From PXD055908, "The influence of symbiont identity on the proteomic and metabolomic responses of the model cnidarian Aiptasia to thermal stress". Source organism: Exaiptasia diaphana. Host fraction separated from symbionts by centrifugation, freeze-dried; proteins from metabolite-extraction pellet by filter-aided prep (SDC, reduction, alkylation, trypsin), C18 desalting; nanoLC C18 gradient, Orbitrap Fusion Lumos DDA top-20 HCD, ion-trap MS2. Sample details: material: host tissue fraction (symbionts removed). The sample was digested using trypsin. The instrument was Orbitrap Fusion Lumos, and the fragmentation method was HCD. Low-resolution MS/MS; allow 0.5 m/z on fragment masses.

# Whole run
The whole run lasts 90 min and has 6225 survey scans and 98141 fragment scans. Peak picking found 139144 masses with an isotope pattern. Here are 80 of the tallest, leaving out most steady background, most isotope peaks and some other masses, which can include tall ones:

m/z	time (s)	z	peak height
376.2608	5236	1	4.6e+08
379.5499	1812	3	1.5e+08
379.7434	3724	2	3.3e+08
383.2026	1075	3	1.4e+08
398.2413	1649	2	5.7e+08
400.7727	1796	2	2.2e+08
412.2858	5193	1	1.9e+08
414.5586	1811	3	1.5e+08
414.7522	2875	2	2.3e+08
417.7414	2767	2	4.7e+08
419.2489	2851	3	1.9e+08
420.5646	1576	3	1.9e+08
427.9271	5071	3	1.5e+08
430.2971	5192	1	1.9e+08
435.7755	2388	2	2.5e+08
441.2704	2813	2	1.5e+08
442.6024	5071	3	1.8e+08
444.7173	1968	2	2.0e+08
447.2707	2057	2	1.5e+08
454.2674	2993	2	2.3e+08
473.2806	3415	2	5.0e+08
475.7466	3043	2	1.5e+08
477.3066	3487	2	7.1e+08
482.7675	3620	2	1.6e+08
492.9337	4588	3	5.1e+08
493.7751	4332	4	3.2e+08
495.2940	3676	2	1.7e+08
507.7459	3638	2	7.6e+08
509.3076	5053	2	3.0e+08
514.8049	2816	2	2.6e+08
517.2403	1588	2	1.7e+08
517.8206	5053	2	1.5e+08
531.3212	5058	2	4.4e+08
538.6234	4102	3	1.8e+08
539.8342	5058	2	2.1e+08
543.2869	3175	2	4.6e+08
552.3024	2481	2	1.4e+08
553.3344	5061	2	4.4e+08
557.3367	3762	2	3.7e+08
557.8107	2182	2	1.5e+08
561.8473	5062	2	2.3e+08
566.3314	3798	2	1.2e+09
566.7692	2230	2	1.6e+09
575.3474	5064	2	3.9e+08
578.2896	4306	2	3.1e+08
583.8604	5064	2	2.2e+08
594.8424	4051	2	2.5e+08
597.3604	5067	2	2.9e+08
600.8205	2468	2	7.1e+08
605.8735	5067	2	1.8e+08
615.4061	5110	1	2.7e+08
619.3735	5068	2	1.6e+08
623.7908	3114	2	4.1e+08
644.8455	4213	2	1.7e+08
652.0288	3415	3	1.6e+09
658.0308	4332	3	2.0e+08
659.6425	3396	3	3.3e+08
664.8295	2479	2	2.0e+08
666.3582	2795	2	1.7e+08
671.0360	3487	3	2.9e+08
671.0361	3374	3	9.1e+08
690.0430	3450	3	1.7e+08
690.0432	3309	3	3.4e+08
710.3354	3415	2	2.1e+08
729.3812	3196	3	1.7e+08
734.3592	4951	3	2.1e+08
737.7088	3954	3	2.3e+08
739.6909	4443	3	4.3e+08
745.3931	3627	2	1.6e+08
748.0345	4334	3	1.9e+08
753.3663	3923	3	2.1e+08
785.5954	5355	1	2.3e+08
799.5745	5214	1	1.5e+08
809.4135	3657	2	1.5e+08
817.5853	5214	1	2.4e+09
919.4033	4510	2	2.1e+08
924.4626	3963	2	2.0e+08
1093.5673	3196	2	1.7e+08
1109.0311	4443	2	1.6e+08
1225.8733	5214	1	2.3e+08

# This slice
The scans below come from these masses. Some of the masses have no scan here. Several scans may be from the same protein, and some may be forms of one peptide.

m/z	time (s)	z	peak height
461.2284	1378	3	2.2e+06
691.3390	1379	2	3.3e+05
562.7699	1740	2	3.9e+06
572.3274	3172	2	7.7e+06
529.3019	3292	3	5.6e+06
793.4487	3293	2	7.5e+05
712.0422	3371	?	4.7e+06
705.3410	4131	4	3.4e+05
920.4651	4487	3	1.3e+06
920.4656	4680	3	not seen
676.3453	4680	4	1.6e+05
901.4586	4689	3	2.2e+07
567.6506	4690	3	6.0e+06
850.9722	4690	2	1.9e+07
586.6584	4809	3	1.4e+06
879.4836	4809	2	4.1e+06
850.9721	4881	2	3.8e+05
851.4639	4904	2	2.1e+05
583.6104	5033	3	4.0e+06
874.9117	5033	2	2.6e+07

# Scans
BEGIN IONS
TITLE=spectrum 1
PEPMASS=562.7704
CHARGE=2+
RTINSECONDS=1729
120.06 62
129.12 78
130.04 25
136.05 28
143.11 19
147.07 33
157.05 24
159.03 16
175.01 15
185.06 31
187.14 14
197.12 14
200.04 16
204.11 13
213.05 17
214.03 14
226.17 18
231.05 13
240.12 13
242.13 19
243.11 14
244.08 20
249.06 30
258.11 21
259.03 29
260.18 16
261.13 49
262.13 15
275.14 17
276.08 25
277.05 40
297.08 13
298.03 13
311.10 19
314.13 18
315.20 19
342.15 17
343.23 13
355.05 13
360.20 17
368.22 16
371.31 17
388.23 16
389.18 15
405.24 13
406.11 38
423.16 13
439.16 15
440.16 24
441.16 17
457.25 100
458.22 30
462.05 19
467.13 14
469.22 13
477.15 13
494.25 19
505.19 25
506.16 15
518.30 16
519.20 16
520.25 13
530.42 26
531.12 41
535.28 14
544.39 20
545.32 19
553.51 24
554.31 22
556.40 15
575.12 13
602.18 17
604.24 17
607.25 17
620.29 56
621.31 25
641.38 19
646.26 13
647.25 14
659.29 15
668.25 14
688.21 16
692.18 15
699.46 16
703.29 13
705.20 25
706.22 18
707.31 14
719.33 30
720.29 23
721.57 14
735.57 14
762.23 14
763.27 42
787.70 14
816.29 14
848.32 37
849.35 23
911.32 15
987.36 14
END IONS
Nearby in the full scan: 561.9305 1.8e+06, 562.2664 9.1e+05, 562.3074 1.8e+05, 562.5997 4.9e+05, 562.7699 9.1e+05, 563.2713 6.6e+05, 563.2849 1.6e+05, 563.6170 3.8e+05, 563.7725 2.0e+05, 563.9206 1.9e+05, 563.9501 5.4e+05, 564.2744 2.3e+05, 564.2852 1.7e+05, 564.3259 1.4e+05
Putative peptide: M(ox)EEVYPVNK
Reliability: very strong
Source protein: Calponin-homology (CH) domain-containing protein (A0A913WYH0)
Explained peaks: 120.06 (a1); 129.12 (y1-H2O); 136.05 (Imm-Y); 147.07 (y1); 244.08 (y2-NH3); 249.06 (a2); 259.03 (b2-H2O); 261.13 (y2); 277.05 (b2); 342.15 (y3-H2O); 360.20 (y3); 406.11 (b3); 457.25 (y4); 458.22 (y4 M+1); 505.19 (b4); 620.29 (y5); 621.31 (y5 M+1); 668.25 (b5); 719.33 (y6); 848.32 (y7); 849.35 (y7 M+1)

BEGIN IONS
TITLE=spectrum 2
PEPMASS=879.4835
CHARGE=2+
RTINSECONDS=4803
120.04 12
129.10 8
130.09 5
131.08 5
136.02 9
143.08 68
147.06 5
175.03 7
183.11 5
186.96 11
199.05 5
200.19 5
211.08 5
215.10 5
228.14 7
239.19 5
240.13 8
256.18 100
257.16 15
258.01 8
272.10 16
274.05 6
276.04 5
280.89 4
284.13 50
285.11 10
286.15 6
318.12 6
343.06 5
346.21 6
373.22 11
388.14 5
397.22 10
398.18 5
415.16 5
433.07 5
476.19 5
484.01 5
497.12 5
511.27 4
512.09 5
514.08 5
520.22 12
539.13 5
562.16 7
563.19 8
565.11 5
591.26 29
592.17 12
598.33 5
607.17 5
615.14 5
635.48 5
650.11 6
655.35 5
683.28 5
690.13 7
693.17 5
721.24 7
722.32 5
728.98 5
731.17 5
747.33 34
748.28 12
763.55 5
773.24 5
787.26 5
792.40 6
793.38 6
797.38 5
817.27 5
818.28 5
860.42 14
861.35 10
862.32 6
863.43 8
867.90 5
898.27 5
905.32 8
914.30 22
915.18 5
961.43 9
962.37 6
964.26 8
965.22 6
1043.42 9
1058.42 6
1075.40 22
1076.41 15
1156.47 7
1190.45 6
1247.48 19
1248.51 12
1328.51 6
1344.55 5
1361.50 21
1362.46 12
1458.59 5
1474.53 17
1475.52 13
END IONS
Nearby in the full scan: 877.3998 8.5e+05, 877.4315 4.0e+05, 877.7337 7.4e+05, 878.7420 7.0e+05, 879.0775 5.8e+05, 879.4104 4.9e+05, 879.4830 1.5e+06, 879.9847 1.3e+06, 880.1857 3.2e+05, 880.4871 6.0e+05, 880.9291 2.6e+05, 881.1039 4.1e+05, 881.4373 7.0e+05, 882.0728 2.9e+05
Putative peptide: (cam)-LLLNGDNTLGVAFTPR
Reliability: moderate
Source protein: Calponin-homology (CH) domain-containing protein (A0A913WYH0), if the peptide is right
Explained peaks: 120.04 (Imm-F); 143.08 (a1); 175.03 (y1); 256.18 (a2); 272.10 (y2); 284.13 (b2); 373.22 (y3); 397.22 (b3); 511.27 (b4); 520.22 (y4); 591.26 (y5); 592.17 (y5 M+1); 655.35 (a6); 683.28 (b6); 747.33 (y7); 748.28 (y7 M+1); 797.38 (b7); 860.42 (y8); 961.43 (y9); 962.37 (y9 M+1); 1058.42 (y10-NH3); 1075.40 (y10); 1076.41 (y10 M+1); 1190.45 (y11); 1247.48 (y12); 1248.51 (y12 M+1); 1344.55 (y13-NH3); 1361.50 (y13); 1362.46 (y13 M+1)

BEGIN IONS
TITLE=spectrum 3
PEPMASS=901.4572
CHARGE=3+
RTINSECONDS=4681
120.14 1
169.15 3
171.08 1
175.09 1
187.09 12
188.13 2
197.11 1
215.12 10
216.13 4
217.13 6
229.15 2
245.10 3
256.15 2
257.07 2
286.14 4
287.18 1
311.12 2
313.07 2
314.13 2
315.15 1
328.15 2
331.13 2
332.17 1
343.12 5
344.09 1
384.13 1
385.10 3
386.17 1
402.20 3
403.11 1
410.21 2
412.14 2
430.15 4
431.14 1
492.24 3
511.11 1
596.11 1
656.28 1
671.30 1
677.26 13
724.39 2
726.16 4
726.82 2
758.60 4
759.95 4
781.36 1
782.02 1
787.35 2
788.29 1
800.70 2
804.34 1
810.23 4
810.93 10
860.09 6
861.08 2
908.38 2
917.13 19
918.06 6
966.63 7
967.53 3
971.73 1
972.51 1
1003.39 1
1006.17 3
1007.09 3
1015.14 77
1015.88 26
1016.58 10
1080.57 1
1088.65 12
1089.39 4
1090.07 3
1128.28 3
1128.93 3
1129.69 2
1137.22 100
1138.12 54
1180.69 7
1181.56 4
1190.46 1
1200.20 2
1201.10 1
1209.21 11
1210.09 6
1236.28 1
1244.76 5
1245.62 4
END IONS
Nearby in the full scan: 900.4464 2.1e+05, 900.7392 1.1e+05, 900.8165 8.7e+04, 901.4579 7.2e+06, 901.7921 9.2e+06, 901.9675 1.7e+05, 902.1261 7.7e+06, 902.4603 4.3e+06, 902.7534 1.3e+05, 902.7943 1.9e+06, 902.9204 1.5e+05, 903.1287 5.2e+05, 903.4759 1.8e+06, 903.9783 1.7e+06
Putative peptide: DVAGSPFPVNVTAQEAVSEVGRPYGR
Reliability: very strong
Source protein: Calponin-homology (CH) domain-containing protein (A0A913WYH0)
Explained peaks: 187.09 (a2); 215.12 (b2); 286.14 (b3); 343.12 (b4); 402.20 (a5); 430.15 (b5); 431.14 (b5 M+1); 492.24 (y4); 677.26 (y19+++); 726.16 (y20+++); 758.60 (y21+++); 759.95 (y14++); 860.09 (y16++); 917.13 (y17++); 1006.17 (y19-H2O++); 1015.14 (y19++); 1088.65 (y20++); 1137.22 (y21++); 1180.69 (y22++); 1209.21 (y23++); 1244.76 (y24++)

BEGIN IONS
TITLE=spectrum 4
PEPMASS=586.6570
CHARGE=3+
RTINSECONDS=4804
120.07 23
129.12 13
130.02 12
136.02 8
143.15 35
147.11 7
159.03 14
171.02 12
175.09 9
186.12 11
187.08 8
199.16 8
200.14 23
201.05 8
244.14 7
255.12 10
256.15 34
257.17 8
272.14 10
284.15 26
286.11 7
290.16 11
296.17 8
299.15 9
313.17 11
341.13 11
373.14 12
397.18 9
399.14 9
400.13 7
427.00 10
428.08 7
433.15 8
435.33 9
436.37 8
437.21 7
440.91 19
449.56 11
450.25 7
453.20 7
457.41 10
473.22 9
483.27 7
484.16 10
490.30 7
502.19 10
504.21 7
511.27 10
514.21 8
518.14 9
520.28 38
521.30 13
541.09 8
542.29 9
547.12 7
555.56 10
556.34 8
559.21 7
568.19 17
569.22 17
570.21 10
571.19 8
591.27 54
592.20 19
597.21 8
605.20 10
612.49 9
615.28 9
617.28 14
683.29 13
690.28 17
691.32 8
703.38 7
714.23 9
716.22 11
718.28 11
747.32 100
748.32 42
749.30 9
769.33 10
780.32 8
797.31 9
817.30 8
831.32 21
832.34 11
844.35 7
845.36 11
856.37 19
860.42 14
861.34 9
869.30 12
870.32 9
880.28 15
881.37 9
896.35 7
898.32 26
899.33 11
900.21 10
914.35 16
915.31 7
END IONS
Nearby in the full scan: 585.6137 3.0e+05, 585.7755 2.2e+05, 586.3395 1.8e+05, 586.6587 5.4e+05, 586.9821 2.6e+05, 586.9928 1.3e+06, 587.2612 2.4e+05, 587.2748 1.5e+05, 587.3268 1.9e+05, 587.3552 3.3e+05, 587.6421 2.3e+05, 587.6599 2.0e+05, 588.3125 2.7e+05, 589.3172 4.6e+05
Putative peptide: (cam)-LLLNGDNTLGVAFTPR
Reliability: strong
Source protein: Calponin-homology (CH) domain-containing protein (A0A913WYH0)
Explained peaks: 120.07 (Imm-F); 143.15 (a1); 171.02 (b1); 175.09 (y1); 256.15 (a2); 272.14 (y2); 284.15 (b2); 296.17 (y5++); 373.14 (y3); 397.18 (b3); 483.27 (a4); 502.19 (y4-H2O); 511.27 (b4); 520.28 (y4); 521.30 (y4 M+1); 568.19 (b5); 591.27 (y5); 592.20 (y5 M+1); 683.29 (b6); 690.28 (y6); 691.32 (y6 M+1); 747.32 (y7); 748.32 (y7 M+1); 780.32 (b7-NH3); 797.31 (b7); 860.42 (y8); 861.34 (y8 M+1); 898.32 (b8); 899.33 (b8 M+1)

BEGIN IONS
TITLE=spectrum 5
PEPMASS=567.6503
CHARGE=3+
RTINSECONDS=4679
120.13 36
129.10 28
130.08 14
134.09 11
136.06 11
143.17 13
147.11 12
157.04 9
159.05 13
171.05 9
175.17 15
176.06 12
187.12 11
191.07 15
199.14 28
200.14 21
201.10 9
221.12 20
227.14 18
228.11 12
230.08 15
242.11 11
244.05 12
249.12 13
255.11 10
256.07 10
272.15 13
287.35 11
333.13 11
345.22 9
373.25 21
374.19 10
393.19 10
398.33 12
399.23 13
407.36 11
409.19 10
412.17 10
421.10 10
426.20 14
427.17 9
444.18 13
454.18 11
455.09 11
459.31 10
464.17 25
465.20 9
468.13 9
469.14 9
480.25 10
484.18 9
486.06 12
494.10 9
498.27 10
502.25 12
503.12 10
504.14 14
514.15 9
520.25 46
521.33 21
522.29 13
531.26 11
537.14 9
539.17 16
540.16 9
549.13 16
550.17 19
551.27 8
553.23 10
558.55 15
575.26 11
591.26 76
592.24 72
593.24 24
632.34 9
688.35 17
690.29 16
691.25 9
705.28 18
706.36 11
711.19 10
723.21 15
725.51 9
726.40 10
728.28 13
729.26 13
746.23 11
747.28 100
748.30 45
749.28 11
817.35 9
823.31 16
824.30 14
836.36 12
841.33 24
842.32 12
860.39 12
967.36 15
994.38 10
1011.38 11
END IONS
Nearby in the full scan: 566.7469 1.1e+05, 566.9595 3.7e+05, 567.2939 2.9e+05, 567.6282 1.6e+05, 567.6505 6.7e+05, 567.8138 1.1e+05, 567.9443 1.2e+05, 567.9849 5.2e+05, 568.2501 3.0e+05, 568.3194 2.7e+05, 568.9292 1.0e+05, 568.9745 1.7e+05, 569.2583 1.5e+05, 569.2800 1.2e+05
Against scan 4, the neutral mass is about 57.02 Da lighter. Recurring here: that scan's y2, y3, y4, y5, y6, y7 and y8. Shifted by that mass: that scan's b2 to 227.14, b4 to 454.18, b8 to 841.33.
Putative peptide: LLLNGDNTLGVAFTPR
Reliability: very strong
Source protein: Calponin-homology (CH) domain-containing protein (A0A913WYH0)
Explained peaks: 120.13 (Imm-F); 157.04 (y1-H2O); 199.14 (a2); 227.14 (b2); 255.11 (y2-NH3); 272.15 (y2); 373.25 (y3); 454.18 (b4); 502.25 (y4-H2O); 520.25 (y4); 521.33 (y4 M+1); 591.26 (y5); 690.29 (y6); 691.25 (y6 M+1); 747.28 (y7); 748.30 (y7 M+1); 841.33 (b8); 842.32 (b8 M+1); 860.39 (y8)

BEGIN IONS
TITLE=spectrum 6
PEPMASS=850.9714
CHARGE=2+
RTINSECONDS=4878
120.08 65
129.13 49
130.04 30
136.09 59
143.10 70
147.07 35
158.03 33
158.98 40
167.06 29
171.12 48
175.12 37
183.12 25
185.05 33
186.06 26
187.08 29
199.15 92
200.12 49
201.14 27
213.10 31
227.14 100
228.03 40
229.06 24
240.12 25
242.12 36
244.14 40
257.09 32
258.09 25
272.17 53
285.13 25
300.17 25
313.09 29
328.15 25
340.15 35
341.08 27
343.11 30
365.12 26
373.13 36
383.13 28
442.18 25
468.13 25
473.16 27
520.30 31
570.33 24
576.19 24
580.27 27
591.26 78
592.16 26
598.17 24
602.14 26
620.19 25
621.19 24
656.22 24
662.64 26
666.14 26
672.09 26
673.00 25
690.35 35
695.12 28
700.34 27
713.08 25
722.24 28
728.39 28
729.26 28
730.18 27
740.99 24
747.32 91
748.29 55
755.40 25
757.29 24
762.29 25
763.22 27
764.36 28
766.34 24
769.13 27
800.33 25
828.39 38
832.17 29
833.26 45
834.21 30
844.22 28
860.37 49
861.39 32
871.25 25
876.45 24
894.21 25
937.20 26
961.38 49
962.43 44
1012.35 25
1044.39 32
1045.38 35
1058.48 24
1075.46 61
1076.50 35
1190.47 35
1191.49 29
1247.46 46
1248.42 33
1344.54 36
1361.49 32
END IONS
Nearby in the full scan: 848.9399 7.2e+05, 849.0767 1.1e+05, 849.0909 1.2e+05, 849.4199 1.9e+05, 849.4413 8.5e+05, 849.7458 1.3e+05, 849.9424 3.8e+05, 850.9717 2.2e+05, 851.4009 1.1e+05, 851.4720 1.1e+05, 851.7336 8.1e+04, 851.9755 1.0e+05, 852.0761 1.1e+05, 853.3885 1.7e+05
The same neutral mass as scan 5, at another charge, but 3 min later. The peaks in common include scan 5's b2, y2, y3, y4, y5, y6, y7 and y8.
Putative peptide: LLLNGDNTLGVAFTPR
Reliability: very strong
Source protein: Calponin-homology (CH) domain-containing protein (A0A913WYH0)
Explained peaks: 120.08 (Imm-F); 175.12 (y1); 199.15 (a2); 227.14 (b2); 272.17 (y2); 340.15 (b3); 373.13 (y3); 520.30 (y4); 591.26 (y5); 592.16 (y5 M+1); 690.35 (y6); 722.24 (b7-H2O); 747.32 (y7); 748.29 (y7 M+1); 860.37 (y8); 861.39 (y8 M+1); 961.38 (y9); 1058.48 (y10-NH3); 1075.46 (y10); 1076.50 (y10 M+1); 1190.47 (y11); 1191.49 (y11 M+1); 1247.46 (y12); 1248.42 (y12 M+1); 1361.49 (y13)

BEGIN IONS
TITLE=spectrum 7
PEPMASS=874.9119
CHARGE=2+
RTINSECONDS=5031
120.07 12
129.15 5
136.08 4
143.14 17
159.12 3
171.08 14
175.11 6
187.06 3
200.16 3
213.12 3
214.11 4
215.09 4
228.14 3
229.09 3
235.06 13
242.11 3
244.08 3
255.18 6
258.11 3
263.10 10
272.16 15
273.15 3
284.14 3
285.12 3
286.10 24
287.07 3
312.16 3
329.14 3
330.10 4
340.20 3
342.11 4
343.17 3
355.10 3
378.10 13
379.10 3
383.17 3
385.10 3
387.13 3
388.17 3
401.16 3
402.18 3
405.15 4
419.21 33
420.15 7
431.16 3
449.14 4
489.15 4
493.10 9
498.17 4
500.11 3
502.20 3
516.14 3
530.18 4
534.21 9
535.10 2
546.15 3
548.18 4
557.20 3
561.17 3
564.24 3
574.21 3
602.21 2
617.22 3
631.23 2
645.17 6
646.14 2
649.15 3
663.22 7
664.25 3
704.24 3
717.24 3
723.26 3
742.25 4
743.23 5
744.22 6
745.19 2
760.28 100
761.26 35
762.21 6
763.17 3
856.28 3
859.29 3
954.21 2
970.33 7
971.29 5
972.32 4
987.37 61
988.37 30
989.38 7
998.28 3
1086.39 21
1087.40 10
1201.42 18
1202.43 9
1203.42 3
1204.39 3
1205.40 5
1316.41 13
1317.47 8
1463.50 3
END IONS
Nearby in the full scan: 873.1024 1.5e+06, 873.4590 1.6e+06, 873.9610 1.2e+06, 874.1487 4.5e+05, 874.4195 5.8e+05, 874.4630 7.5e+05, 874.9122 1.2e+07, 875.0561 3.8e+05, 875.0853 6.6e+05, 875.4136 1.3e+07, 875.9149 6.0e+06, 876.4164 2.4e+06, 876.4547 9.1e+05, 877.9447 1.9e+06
Putative peptide: GLDFDDVNLPEDFPR
Reliability: very strong
Source protein: Calponin-homology (CH) domain-containing protein (A0A913WYH0)
Explained peaks: 120.07 (Imm-F); 143.14 (a2); 171.08 (b2); 175.11 (y1); 258.11 (a3); 272.16 (y2); 286.10 (b3); 401.16 (y3-H2O); 405.15 (a4); 419.21 (y3); 420.15 (y3 M+1); 516.14 (y4-H2O); 530.18 (b5-H2O); 534.21 (y4); 535.10 (y4 M+1); 548.18 (b5); 742.25 (y6-H2O); 743.23 (y6-NH3); 744.22 (b7-H2O); 745.19 (b7-H2O M+1); 760.28 (y6); 761.26 (y6 M+1); 859.29 (b8-NH3); 987.37 (y8); 988.37 (y8 M+1); 1086.39 (b10 or y9); 1201.42 (y10); 1202.43 (y10 M+1); 1316.41 (y11); 1317.47 (y11 M+1)

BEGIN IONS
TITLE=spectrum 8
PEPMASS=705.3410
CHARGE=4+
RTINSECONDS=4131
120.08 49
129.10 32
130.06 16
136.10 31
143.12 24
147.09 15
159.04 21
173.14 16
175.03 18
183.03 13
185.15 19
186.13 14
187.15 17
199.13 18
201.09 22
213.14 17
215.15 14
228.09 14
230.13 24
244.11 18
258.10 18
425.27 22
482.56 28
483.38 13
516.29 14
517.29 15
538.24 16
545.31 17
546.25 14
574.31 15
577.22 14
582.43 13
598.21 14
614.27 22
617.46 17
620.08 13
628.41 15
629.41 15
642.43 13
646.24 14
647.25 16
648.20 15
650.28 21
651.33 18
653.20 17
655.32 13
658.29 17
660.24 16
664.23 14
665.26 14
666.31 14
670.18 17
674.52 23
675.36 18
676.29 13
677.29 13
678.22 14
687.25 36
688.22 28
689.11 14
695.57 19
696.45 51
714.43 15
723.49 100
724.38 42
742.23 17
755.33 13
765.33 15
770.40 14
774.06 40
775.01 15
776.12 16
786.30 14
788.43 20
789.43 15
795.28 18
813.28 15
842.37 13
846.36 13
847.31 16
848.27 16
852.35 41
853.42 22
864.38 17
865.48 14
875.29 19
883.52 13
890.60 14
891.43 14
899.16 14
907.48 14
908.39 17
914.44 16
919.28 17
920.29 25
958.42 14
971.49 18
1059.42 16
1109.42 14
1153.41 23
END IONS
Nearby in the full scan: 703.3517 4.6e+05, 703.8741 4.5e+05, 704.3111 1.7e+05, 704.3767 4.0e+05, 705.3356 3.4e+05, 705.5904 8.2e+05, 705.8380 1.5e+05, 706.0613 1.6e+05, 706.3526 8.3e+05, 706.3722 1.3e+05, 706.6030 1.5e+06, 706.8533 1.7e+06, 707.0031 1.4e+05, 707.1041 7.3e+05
Putative peptide: LNSDM(ox)SLTC(cam)SFTPC(cam)ETGIHLIHIR
Reliability: very strong
Source protein: Calponin-homology (CH) domain-containing protein (A0A913WYH0)
Explained peaks: 120.08 (Imm-F); 175.03 (y1); 228.09 (b2); 425.27 (y3); 538.24 (y4); 577.22 (b5); 646.24 (b6-H2O); 647.25 (b6-NH3); 664.23 (b6); 687.25 (b12++); 723.49 (y12++); 774.06 (y13++); 788.43 (y6); 958.42 (y8)

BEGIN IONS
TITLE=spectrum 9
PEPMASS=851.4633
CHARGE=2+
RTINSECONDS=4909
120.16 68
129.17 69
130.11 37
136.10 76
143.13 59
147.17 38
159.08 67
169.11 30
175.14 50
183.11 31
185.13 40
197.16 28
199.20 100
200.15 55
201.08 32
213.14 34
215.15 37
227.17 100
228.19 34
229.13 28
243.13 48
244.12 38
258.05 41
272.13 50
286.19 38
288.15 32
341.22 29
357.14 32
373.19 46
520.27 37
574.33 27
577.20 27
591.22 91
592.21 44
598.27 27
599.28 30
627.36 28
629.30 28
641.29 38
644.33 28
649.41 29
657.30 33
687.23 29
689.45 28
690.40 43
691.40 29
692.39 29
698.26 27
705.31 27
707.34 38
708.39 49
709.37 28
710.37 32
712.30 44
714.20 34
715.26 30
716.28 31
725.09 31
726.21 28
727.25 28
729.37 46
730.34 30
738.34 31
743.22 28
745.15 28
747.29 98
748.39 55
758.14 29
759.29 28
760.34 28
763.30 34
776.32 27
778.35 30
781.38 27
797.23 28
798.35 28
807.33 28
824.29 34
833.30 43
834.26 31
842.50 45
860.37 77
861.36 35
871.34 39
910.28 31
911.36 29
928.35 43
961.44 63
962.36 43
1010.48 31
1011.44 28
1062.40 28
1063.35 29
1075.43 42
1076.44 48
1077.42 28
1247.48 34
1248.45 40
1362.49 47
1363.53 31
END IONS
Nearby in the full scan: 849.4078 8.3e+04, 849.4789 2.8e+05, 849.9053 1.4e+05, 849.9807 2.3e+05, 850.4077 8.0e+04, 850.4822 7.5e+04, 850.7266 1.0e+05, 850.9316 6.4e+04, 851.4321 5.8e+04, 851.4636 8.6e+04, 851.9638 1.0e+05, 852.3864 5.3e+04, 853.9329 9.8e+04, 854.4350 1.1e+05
Relative to scan 5, the neutral mass is about 0.98 Da heavier. Recurring here: that scan's b2, y2, y3, y4, y5, y6, y7 and y8.
Putative peptide: LLLN(deam)GDNTLGVAFTPR
Reliability: strong
Source protein: Calponin-homology (CH) domain-containing protein (A0A913WYH0)
Explained peaks: 120.16 (Imm-F); 175.14 (y1); 199.20 (a2); 227.17 (b2); 272.13 (y2); 373.19 (y3); 520.27 (y4); 574.33 (y5-NH3); 591.22 (y5); 592.21 (y5 M+1); 627.36 (b6); 690.40 (y6); 738.34 (y14++); 747.29 (y7); 748.39 (y7 M+1); 842.50 (p-H2O++); 860.37 (y8); 861.36 (y8 M+1); 961.44 (y9); 962.36 (y9 M+1); 1075.43 (y10); 1247.48 (y12); 1362.49 (y13); 1363.53 (y13 M+1)

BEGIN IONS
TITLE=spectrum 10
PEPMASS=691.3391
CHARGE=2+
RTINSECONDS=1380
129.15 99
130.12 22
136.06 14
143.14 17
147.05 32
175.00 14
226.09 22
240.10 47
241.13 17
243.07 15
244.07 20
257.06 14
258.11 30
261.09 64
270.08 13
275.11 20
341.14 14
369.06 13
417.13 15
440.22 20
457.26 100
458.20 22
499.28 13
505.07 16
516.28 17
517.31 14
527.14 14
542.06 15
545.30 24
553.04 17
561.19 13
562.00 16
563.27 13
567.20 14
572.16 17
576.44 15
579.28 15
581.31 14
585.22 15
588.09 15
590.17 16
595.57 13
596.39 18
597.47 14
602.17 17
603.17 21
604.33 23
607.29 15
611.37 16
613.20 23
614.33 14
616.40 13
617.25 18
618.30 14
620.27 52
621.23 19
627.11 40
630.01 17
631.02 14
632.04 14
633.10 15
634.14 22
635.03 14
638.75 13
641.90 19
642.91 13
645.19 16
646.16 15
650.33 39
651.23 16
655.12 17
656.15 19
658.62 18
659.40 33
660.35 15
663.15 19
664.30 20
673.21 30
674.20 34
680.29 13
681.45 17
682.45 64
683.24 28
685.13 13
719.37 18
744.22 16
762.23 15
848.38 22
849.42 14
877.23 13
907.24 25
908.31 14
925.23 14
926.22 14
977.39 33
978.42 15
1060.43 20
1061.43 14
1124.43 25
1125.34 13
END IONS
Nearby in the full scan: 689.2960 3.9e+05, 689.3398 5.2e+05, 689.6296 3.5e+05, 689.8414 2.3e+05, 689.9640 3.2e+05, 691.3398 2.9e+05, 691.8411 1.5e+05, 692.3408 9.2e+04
Against scan 1, this peptide measures about 257.14 Da heavier. Recurring here: scan 1's y1, y2, y4, y5, y6 and y7. Shifted by that mass: that scan's b3 to 663.15 (b5 here), b4 to 762.23 (b6 here).
Putative peptide: EKM(ox)EEVYPVNK
Reliability: very strong
Source protein: Calponin-homology (CH) domain-containing protein (A0A913WYH0)
Explained peaks: 136.06 (Imm-Y); 147.05 (y1); 240.10 (b2-H2O); 243.07 (y2-H2O); 244.07 (y2-NH3); 258.11 (b2); 261.09 (y2); 440.22 (y4-NH3); 457.26 (y4); 458.20 (y4 M+1); 620.27 (y5); 621.23 (y5 M+1); 627.11 (y10++); 645.19 (b5-H2O); 663.15 (b5); 682.45 (p-H2O++); 719.37 (y6); 744.22 (b6-H2O); 762.23 (b6); 848.38 (y7); 849.42 (y7 M+1); 977.39 (y8); 978.42 (y8 M+1); 1124.43 (y9); 1125.34 (y9 M+1)

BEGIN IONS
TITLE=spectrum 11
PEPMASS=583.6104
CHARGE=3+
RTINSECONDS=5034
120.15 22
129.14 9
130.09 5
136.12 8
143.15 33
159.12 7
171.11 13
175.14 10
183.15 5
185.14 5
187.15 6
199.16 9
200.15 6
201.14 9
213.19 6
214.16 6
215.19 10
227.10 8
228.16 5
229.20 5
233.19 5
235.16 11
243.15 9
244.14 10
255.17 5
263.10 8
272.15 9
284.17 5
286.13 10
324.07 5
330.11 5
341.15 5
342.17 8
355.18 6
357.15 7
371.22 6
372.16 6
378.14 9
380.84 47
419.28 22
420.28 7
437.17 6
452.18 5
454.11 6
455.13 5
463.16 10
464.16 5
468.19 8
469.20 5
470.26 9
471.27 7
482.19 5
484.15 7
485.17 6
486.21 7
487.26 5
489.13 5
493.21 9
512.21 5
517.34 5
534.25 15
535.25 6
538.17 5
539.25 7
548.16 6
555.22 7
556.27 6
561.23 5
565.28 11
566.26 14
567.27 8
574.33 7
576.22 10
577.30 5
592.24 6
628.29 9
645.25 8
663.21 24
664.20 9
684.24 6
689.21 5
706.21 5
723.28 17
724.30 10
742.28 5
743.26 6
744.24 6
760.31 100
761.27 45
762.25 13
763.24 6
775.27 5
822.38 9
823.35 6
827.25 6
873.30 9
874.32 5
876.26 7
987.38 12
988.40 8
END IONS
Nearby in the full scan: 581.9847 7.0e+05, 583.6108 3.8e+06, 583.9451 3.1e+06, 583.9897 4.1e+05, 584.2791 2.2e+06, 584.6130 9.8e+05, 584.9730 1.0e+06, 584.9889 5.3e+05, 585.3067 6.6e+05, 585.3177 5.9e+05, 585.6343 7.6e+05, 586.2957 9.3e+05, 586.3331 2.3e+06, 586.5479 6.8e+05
The same neutral mass as scan 7, in a different charge state and at about the same time. Shared peaks include that scan's b3, b5, y1, y2, y3, y4, y6 and y8.
Putative peptide: GLDFDDVNLPEDFPR
Reliability: very strong
Source protein: Calponin-homology (CH) domain-containing protein (A0A913WYH0)
Explained peaks: 120.15 (Imm-F); 143.15 (a2); 171.11 (b2); 175.14 (y1); 272.15 (y2); 286.13 (b3); 380.84 (y6++); 419.28 (y3); 420.28 (y3 M+1); 437.17 (y7++); 534.25 (y4); 535.25 (y4 M+1); 548.16 (b5); 663.21 (b6 or y5); 723.28 (y12-H2O++); 742.28 (y6-H2O); 743.26 (y6-NH3); 744.24 (b7-H2O); 760.31 (y6); 761.27 (y6 M+1); 873.30 (y7); 874.32 (y7 M+1); 876.26 (b8); 987.38 (y8); 988.40 (y8 M+1)

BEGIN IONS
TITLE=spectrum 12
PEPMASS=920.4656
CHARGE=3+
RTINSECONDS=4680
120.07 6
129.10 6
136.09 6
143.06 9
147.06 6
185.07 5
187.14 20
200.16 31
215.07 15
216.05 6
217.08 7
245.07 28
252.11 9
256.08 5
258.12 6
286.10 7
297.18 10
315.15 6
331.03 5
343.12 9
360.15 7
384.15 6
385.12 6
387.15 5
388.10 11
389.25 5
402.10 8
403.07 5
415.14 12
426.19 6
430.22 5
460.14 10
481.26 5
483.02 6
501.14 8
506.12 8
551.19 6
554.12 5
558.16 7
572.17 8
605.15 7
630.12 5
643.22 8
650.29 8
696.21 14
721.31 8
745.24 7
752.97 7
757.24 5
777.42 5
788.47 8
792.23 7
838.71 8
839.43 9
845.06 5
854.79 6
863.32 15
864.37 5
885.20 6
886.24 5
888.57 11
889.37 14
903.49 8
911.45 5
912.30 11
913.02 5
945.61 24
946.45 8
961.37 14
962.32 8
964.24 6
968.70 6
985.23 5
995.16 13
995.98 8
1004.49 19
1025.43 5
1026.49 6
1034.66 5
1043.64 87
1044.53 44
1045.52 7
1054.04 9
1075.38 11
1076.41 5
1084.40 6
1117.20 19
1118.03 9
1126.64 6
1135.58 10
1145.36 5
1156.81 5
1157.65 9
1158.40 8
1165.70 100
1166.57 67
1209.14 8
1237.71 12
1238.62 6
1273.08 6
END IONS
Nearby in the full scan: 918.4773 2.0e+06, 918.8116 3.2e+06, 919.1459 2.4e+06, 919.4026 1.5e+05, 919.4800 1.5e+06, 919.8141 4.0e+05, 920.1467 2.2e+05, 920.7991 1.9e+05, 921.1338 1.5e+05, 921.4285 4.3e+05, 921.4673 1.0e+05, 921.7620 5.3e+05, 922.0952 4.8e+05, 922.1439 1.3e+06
Putative peptide: DVAGSPFPVNVTAQEAVSE(cam)VGRPYGR
Reliability: very weak
Other candidates: DVAGSPFPVNVTAQE(cam)AVSEVGRPYGR [very weak]
Source protein: Calponin-homology (CH) domain-containing protein (A0A913WYH0), if the peptide is right
Explained peaks, assuming the first: 120.07 (Imm-F); 136.09 (Imm-Y); 187.14 (a2); 215.07 (b2); 258.12 (a3); 286.10 (b3); 343.12 (b4); 430.22 (b5); 696.21 (y19+++); 752.97 (y13++); 788.47 (y14++); 888.57 (y16++); 945.61 (y17++); 995.16 (y18++); 1043.64 (y19++); 1117.20 (y20++); 1165.70 (y21++); 1209.14 (y22++); 1237.71 (y23++ or b13-H2O)

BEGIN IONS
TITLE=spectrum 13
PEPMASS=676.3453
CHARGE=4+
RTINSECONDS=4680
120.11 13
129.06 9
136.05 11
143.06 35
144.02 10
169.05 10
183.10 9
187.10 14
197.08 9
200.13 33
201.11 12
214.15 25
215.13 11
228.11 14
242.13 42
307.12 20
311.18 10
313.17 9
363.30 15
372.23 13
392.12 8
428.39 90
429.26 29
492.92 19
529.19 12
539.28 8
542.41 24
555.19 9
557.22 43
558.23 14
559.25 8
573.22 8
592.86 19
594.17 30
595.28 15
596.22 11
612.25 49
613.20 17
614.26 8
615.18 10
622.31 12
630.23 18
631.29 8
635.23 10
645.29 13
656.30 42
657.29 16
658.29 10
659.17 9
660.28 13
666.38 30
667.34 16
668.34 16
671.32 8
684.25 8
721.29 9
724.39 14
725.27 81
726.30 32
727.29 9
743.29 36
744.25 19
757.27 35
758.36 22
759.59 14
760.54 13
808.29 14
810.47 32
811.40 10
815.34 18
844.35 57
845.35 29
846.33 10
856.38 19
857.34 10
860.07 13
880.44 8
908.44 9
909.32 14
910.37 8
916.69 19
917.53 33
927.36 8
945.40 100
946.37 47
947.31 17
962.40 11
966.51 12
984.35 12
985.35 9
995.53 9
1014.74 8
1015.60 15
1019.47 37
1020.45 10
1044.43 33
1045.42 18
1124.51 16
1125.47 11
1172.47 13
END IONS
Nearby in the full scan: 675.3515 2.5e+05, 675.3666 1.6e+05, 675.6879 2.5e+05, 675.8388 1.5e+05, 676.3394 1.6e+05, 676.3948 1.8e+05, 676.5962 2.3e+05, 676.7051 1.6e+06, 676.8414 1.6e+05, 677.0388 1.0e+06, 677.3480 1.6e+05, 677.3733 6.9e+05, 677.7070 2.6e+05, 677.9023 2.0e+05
Putative peptide: DVAGSPFPVNVTAQEAVSEVGRPYGR
Reliability: strong
Source protein: Calponin-homology (CH) domain-containing protein (A0A913WYH0)
Explained peaks: 120.11 (Imm-F); 136.05 (Imm-Y); 187.10 (a2); 197.08 (b2-H2O); 214.15 (y2-H2O); 656.30 (b7-H2O); 657.29 (b7-H2O M+1); 724.39 (y13++); 757.27 (b15++); 810.47 (y15++); 860.07 (y16++); 966.51 (y18++ or b10-H2O); 984.35 (b10); 985.35 (b10 M+1)

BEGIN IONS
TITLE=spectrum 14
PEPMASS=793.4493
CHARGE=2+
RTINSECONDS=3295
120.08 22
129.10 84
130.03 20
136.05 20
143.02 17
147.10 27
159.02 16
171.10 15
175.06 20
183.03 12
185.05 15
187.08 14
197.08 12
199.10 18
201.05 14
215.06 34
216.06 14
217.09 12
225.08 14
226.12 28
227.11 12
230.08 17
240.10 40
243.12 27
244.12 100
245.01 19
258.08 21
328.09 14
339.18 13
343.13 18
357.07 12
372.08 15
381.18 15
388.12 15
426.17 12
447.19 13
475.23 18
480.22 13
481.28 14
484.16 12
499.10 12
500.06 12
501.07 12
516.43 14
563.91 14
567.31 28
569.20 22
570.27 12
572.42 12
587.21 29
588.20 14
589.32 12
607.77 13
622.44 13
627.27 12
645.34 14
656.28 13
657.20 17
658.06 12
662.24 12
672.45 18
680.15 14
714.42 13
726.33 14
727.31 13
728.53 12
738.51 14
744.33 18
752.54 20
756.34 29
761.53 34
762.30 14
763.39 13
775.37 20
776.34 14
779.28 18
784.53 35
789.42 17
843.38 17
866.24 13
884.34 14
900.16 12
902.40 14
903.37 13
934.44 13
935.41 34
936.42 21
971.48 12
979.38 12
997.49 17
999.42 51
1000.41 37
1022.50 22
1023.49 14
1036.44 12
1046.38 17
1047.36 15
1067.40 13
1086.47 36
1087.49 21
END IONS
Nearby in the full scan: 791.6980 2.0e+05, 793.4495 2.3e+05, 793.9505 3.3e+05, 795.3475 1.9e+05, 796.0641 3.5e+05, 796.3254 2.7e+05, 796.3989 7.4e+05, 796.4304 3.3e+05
Putative peptide: ELEKSPISIM(ox)VVPK
Reliability: very strong
Source protein: Calponin-homology (CH) domain-containing protein (A0A913WYH0)
Explained peaks: 129.10 (y1-H2O); 147.10 (y1); 215.06 (a2); 225.08 (b2-H2O); 226.12 (y2-H2O); 243.12 (b2); 244.12 (y2); 343.13 (y3); 372.08 (b3); 569.20 (b5-H2O); 587.21 (b5); 588.20 (b5 M+1); 589.32 (y5); 656.28 (a6); 784.53 (p-H2O++); 789.42 (y7); 884.34 (b8); 902.40 (y8); 997.49 (b9); 999.42 (y9); 1000.41 (y9 M+1); 1086.47 (y10); 1087.49 (y10 M+1)

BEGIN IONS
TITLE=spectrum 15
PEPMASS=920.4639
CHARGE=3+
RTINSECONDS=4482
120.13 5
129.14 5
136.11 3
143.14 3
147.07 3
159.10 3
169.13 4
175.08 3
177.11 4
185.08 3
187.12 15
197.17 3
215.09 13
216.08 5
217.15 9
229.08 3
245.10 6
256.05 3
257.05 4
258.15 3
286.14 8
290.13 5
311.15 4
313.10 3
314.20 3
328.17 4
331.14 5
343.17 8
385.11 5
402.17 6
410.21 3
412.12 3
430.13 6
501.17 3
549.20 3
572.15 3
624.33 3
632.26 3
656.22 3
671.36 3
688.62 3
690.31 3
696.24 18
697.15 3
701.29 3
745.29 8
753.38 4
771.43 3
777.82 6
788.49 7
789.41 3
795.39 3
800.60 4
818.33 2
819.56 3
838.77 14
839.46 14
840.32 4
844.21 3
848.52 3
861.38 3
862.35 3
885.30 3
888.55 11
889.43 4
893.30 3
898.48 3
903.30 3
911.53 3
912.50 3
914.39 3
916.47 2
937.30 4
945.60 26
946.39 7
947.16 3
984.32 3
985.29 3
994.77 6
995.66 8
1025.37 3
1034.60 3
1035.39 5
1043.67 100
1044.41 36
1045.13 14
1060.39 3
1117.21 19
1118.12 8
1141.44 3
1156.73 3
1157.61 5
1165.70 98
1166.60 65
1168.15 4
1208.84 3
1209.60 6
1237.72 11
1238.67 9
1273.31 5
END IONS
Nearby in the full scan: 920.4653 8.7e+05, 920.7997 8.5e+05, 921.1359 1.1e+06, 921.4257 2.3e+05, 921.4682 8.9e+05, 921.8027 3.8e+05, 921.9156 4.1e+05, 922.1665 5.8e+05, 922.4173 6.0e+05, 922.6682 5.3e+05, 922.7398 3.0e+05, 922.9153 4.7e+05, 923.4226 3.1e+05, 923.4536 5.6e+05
Putative peptide: no peptide assigned

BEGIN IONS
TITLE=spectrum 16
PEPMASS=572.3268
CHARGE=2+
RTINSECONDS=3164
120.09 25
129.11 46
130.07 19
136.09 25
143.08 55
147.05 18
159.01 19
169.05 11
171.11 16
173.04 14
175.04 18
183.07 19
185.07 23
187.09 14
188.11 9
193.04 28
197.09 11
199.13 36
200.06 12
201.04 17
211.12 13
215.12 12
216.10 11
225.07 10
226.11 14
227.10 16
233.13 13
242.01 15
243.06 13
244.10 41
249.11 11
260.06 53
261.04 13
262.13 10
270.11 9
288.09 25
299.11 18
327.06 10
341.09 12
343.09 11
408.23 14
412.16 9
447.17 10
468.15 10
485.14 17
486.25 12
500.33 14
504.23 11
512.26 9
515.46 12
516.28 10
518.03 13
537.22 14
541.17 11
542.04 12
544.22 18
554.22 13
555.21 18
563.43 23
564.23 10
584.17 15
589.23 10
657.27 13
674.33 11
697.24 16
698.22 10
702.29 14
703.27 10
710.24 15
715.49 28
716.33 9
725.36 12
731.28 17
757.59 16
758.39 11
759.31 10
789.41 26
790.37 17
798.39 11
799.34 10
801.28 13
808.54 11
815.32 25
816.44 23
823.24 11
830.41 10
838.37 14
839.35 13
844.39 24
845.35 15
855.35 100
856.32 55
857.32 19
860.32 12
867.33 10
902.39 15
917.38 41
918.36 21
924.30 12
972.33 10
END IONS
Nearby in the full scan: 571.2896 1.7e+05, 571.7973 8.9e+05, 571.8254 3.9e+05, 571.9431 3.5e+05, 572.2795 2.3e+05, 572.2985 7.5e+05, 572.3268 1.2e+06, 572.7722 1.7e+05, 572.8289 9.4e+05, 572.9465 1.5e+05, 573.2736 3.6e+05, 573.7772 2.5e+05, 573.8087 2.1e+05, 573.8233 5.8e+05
Putative peptide: (cam)-SPISIM(ox)VVPK
Reliability: very weak
Source protein: Calponin-homology (CH) domain-containing protein (A0A913WYH0), if the peptide is right
Explained peaks: 129.11 (y1-H2O); 147.05 (y1); 226.11 (y2-H2O); 242.01 (b2); 244.10 (y2); 327.06 (a3); 343.09 (y3); 537.22 (b5-H2O); 555.21 (b5); 563.43 (p-H2O++); 589.23 (y5); 702.29 (y6 or b6); 789.41 (y7); 801.28 (b7); 902.39 (y8)

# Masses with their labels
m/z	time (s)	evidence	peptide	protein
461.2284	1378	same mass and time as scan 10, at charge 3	EKM(ox)EEVYPVNK	Calponin-homology (CH) domain-containing protein (A0A913WYH0)
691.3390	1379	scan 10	EKM(ox)EEVYPVNK	Calponin-homology (CH) domain-containing protein (A0A913WYH0)
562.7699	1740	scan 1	M(ox)EEVYPVNK	Calponin-homology (CH) domain-containing protein (A0A913WYH0)
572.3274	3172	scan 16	(cam)-SPISIM(ox)VVPK (only a guess)	Calponin-homology (CH) domain-containing protein (A0A913WYH0), if the peptide is right
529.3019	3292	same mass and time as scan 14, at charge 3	ELEKSPISIM(ox)VVPK	Calponin-homology (CH) domain-containing protein (A0A913WYH0)
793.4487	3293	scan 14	ELEKSPISIM(ox)VVPK	Calponin-homology (CH) domain-containing protein (A0A913WYH0)
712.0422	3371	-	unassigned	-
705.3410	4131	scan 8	LNSDM(ox)SLTC(cam)SFTPC(cam)ETGIHLIHIR	Calponin-homology (CH) domain-containing protein (A0A913WYH0)
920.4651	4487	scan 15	unassigned	-
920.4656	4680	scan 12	DVAGSPFPVNVTAQEAVSE(cam)VGRPYGR (only a guess)	Calponin-homology (CH) domain-containing protein (A0A913WYH0), if the peptide is right
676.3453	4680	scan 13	DVAGSPFPVNVTAQEAVSEVGRPYGR	Calponin-homology (CH) domain-containing protein (A0A913WYH0)
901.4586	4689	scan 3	DVAGSPFPVNVTAQEAVSEVGRPYGR	Calponin-homology (CH) domain-containing protein (A0A913WYH0)
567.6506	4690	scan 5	LLLNGDNTLGVAFTPR	Calponin-homology (CH) domain-containing protein (A0A913WYH0)
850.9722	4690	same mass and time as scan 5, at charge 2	LLLNGDNTLGVAFTPR	Calponin-homology (CH) domain-containing protein (A0A913WYH0)
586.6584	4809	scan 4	(cam)-LLLNGDNTLGVAFTPR	Calponin-homology (CH) domain-containing protein (A0A913WYH0)
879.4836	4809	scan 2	(cam)-LLLNGDNTLGVAFTPR (uncertain)	Calponin-homology (CH) domain-containing protein (A0A913WYH0), if the peptide is right
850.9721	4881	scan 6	LLLNGDNTLGVAFTPR	Calponin-homology (CH) domain-containing protein (A0A913WYH0)
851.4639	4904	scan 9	LLLN(deam)GDNTLGVAFTPR	Calponin-homology (CH) domain-containing protein (A0A913WYH0)
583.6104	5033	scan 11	GLDFDDVNLPEDFPR	Calponin-homology (CH) domain-containing protein (A0A913WYH0)
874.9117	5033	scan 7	GLDFDDVNLPEDFPR	Calponin-homology (CH) domain-containing protein (A0A913WYH0)

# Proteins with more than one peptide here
- Scans 1, 3, 4, 5, 6, 7, 8, 9, 10, 11, 13 and 14: 7 peptides of Calponin-homology (CH) domain-containing protein (A0A913WYH0). These scans cover residues 2247-2270, 2275-2315, 2333-2348 and 2363-2387 of its 3233 residues. Scans 2, 12 and 16 may belong here too.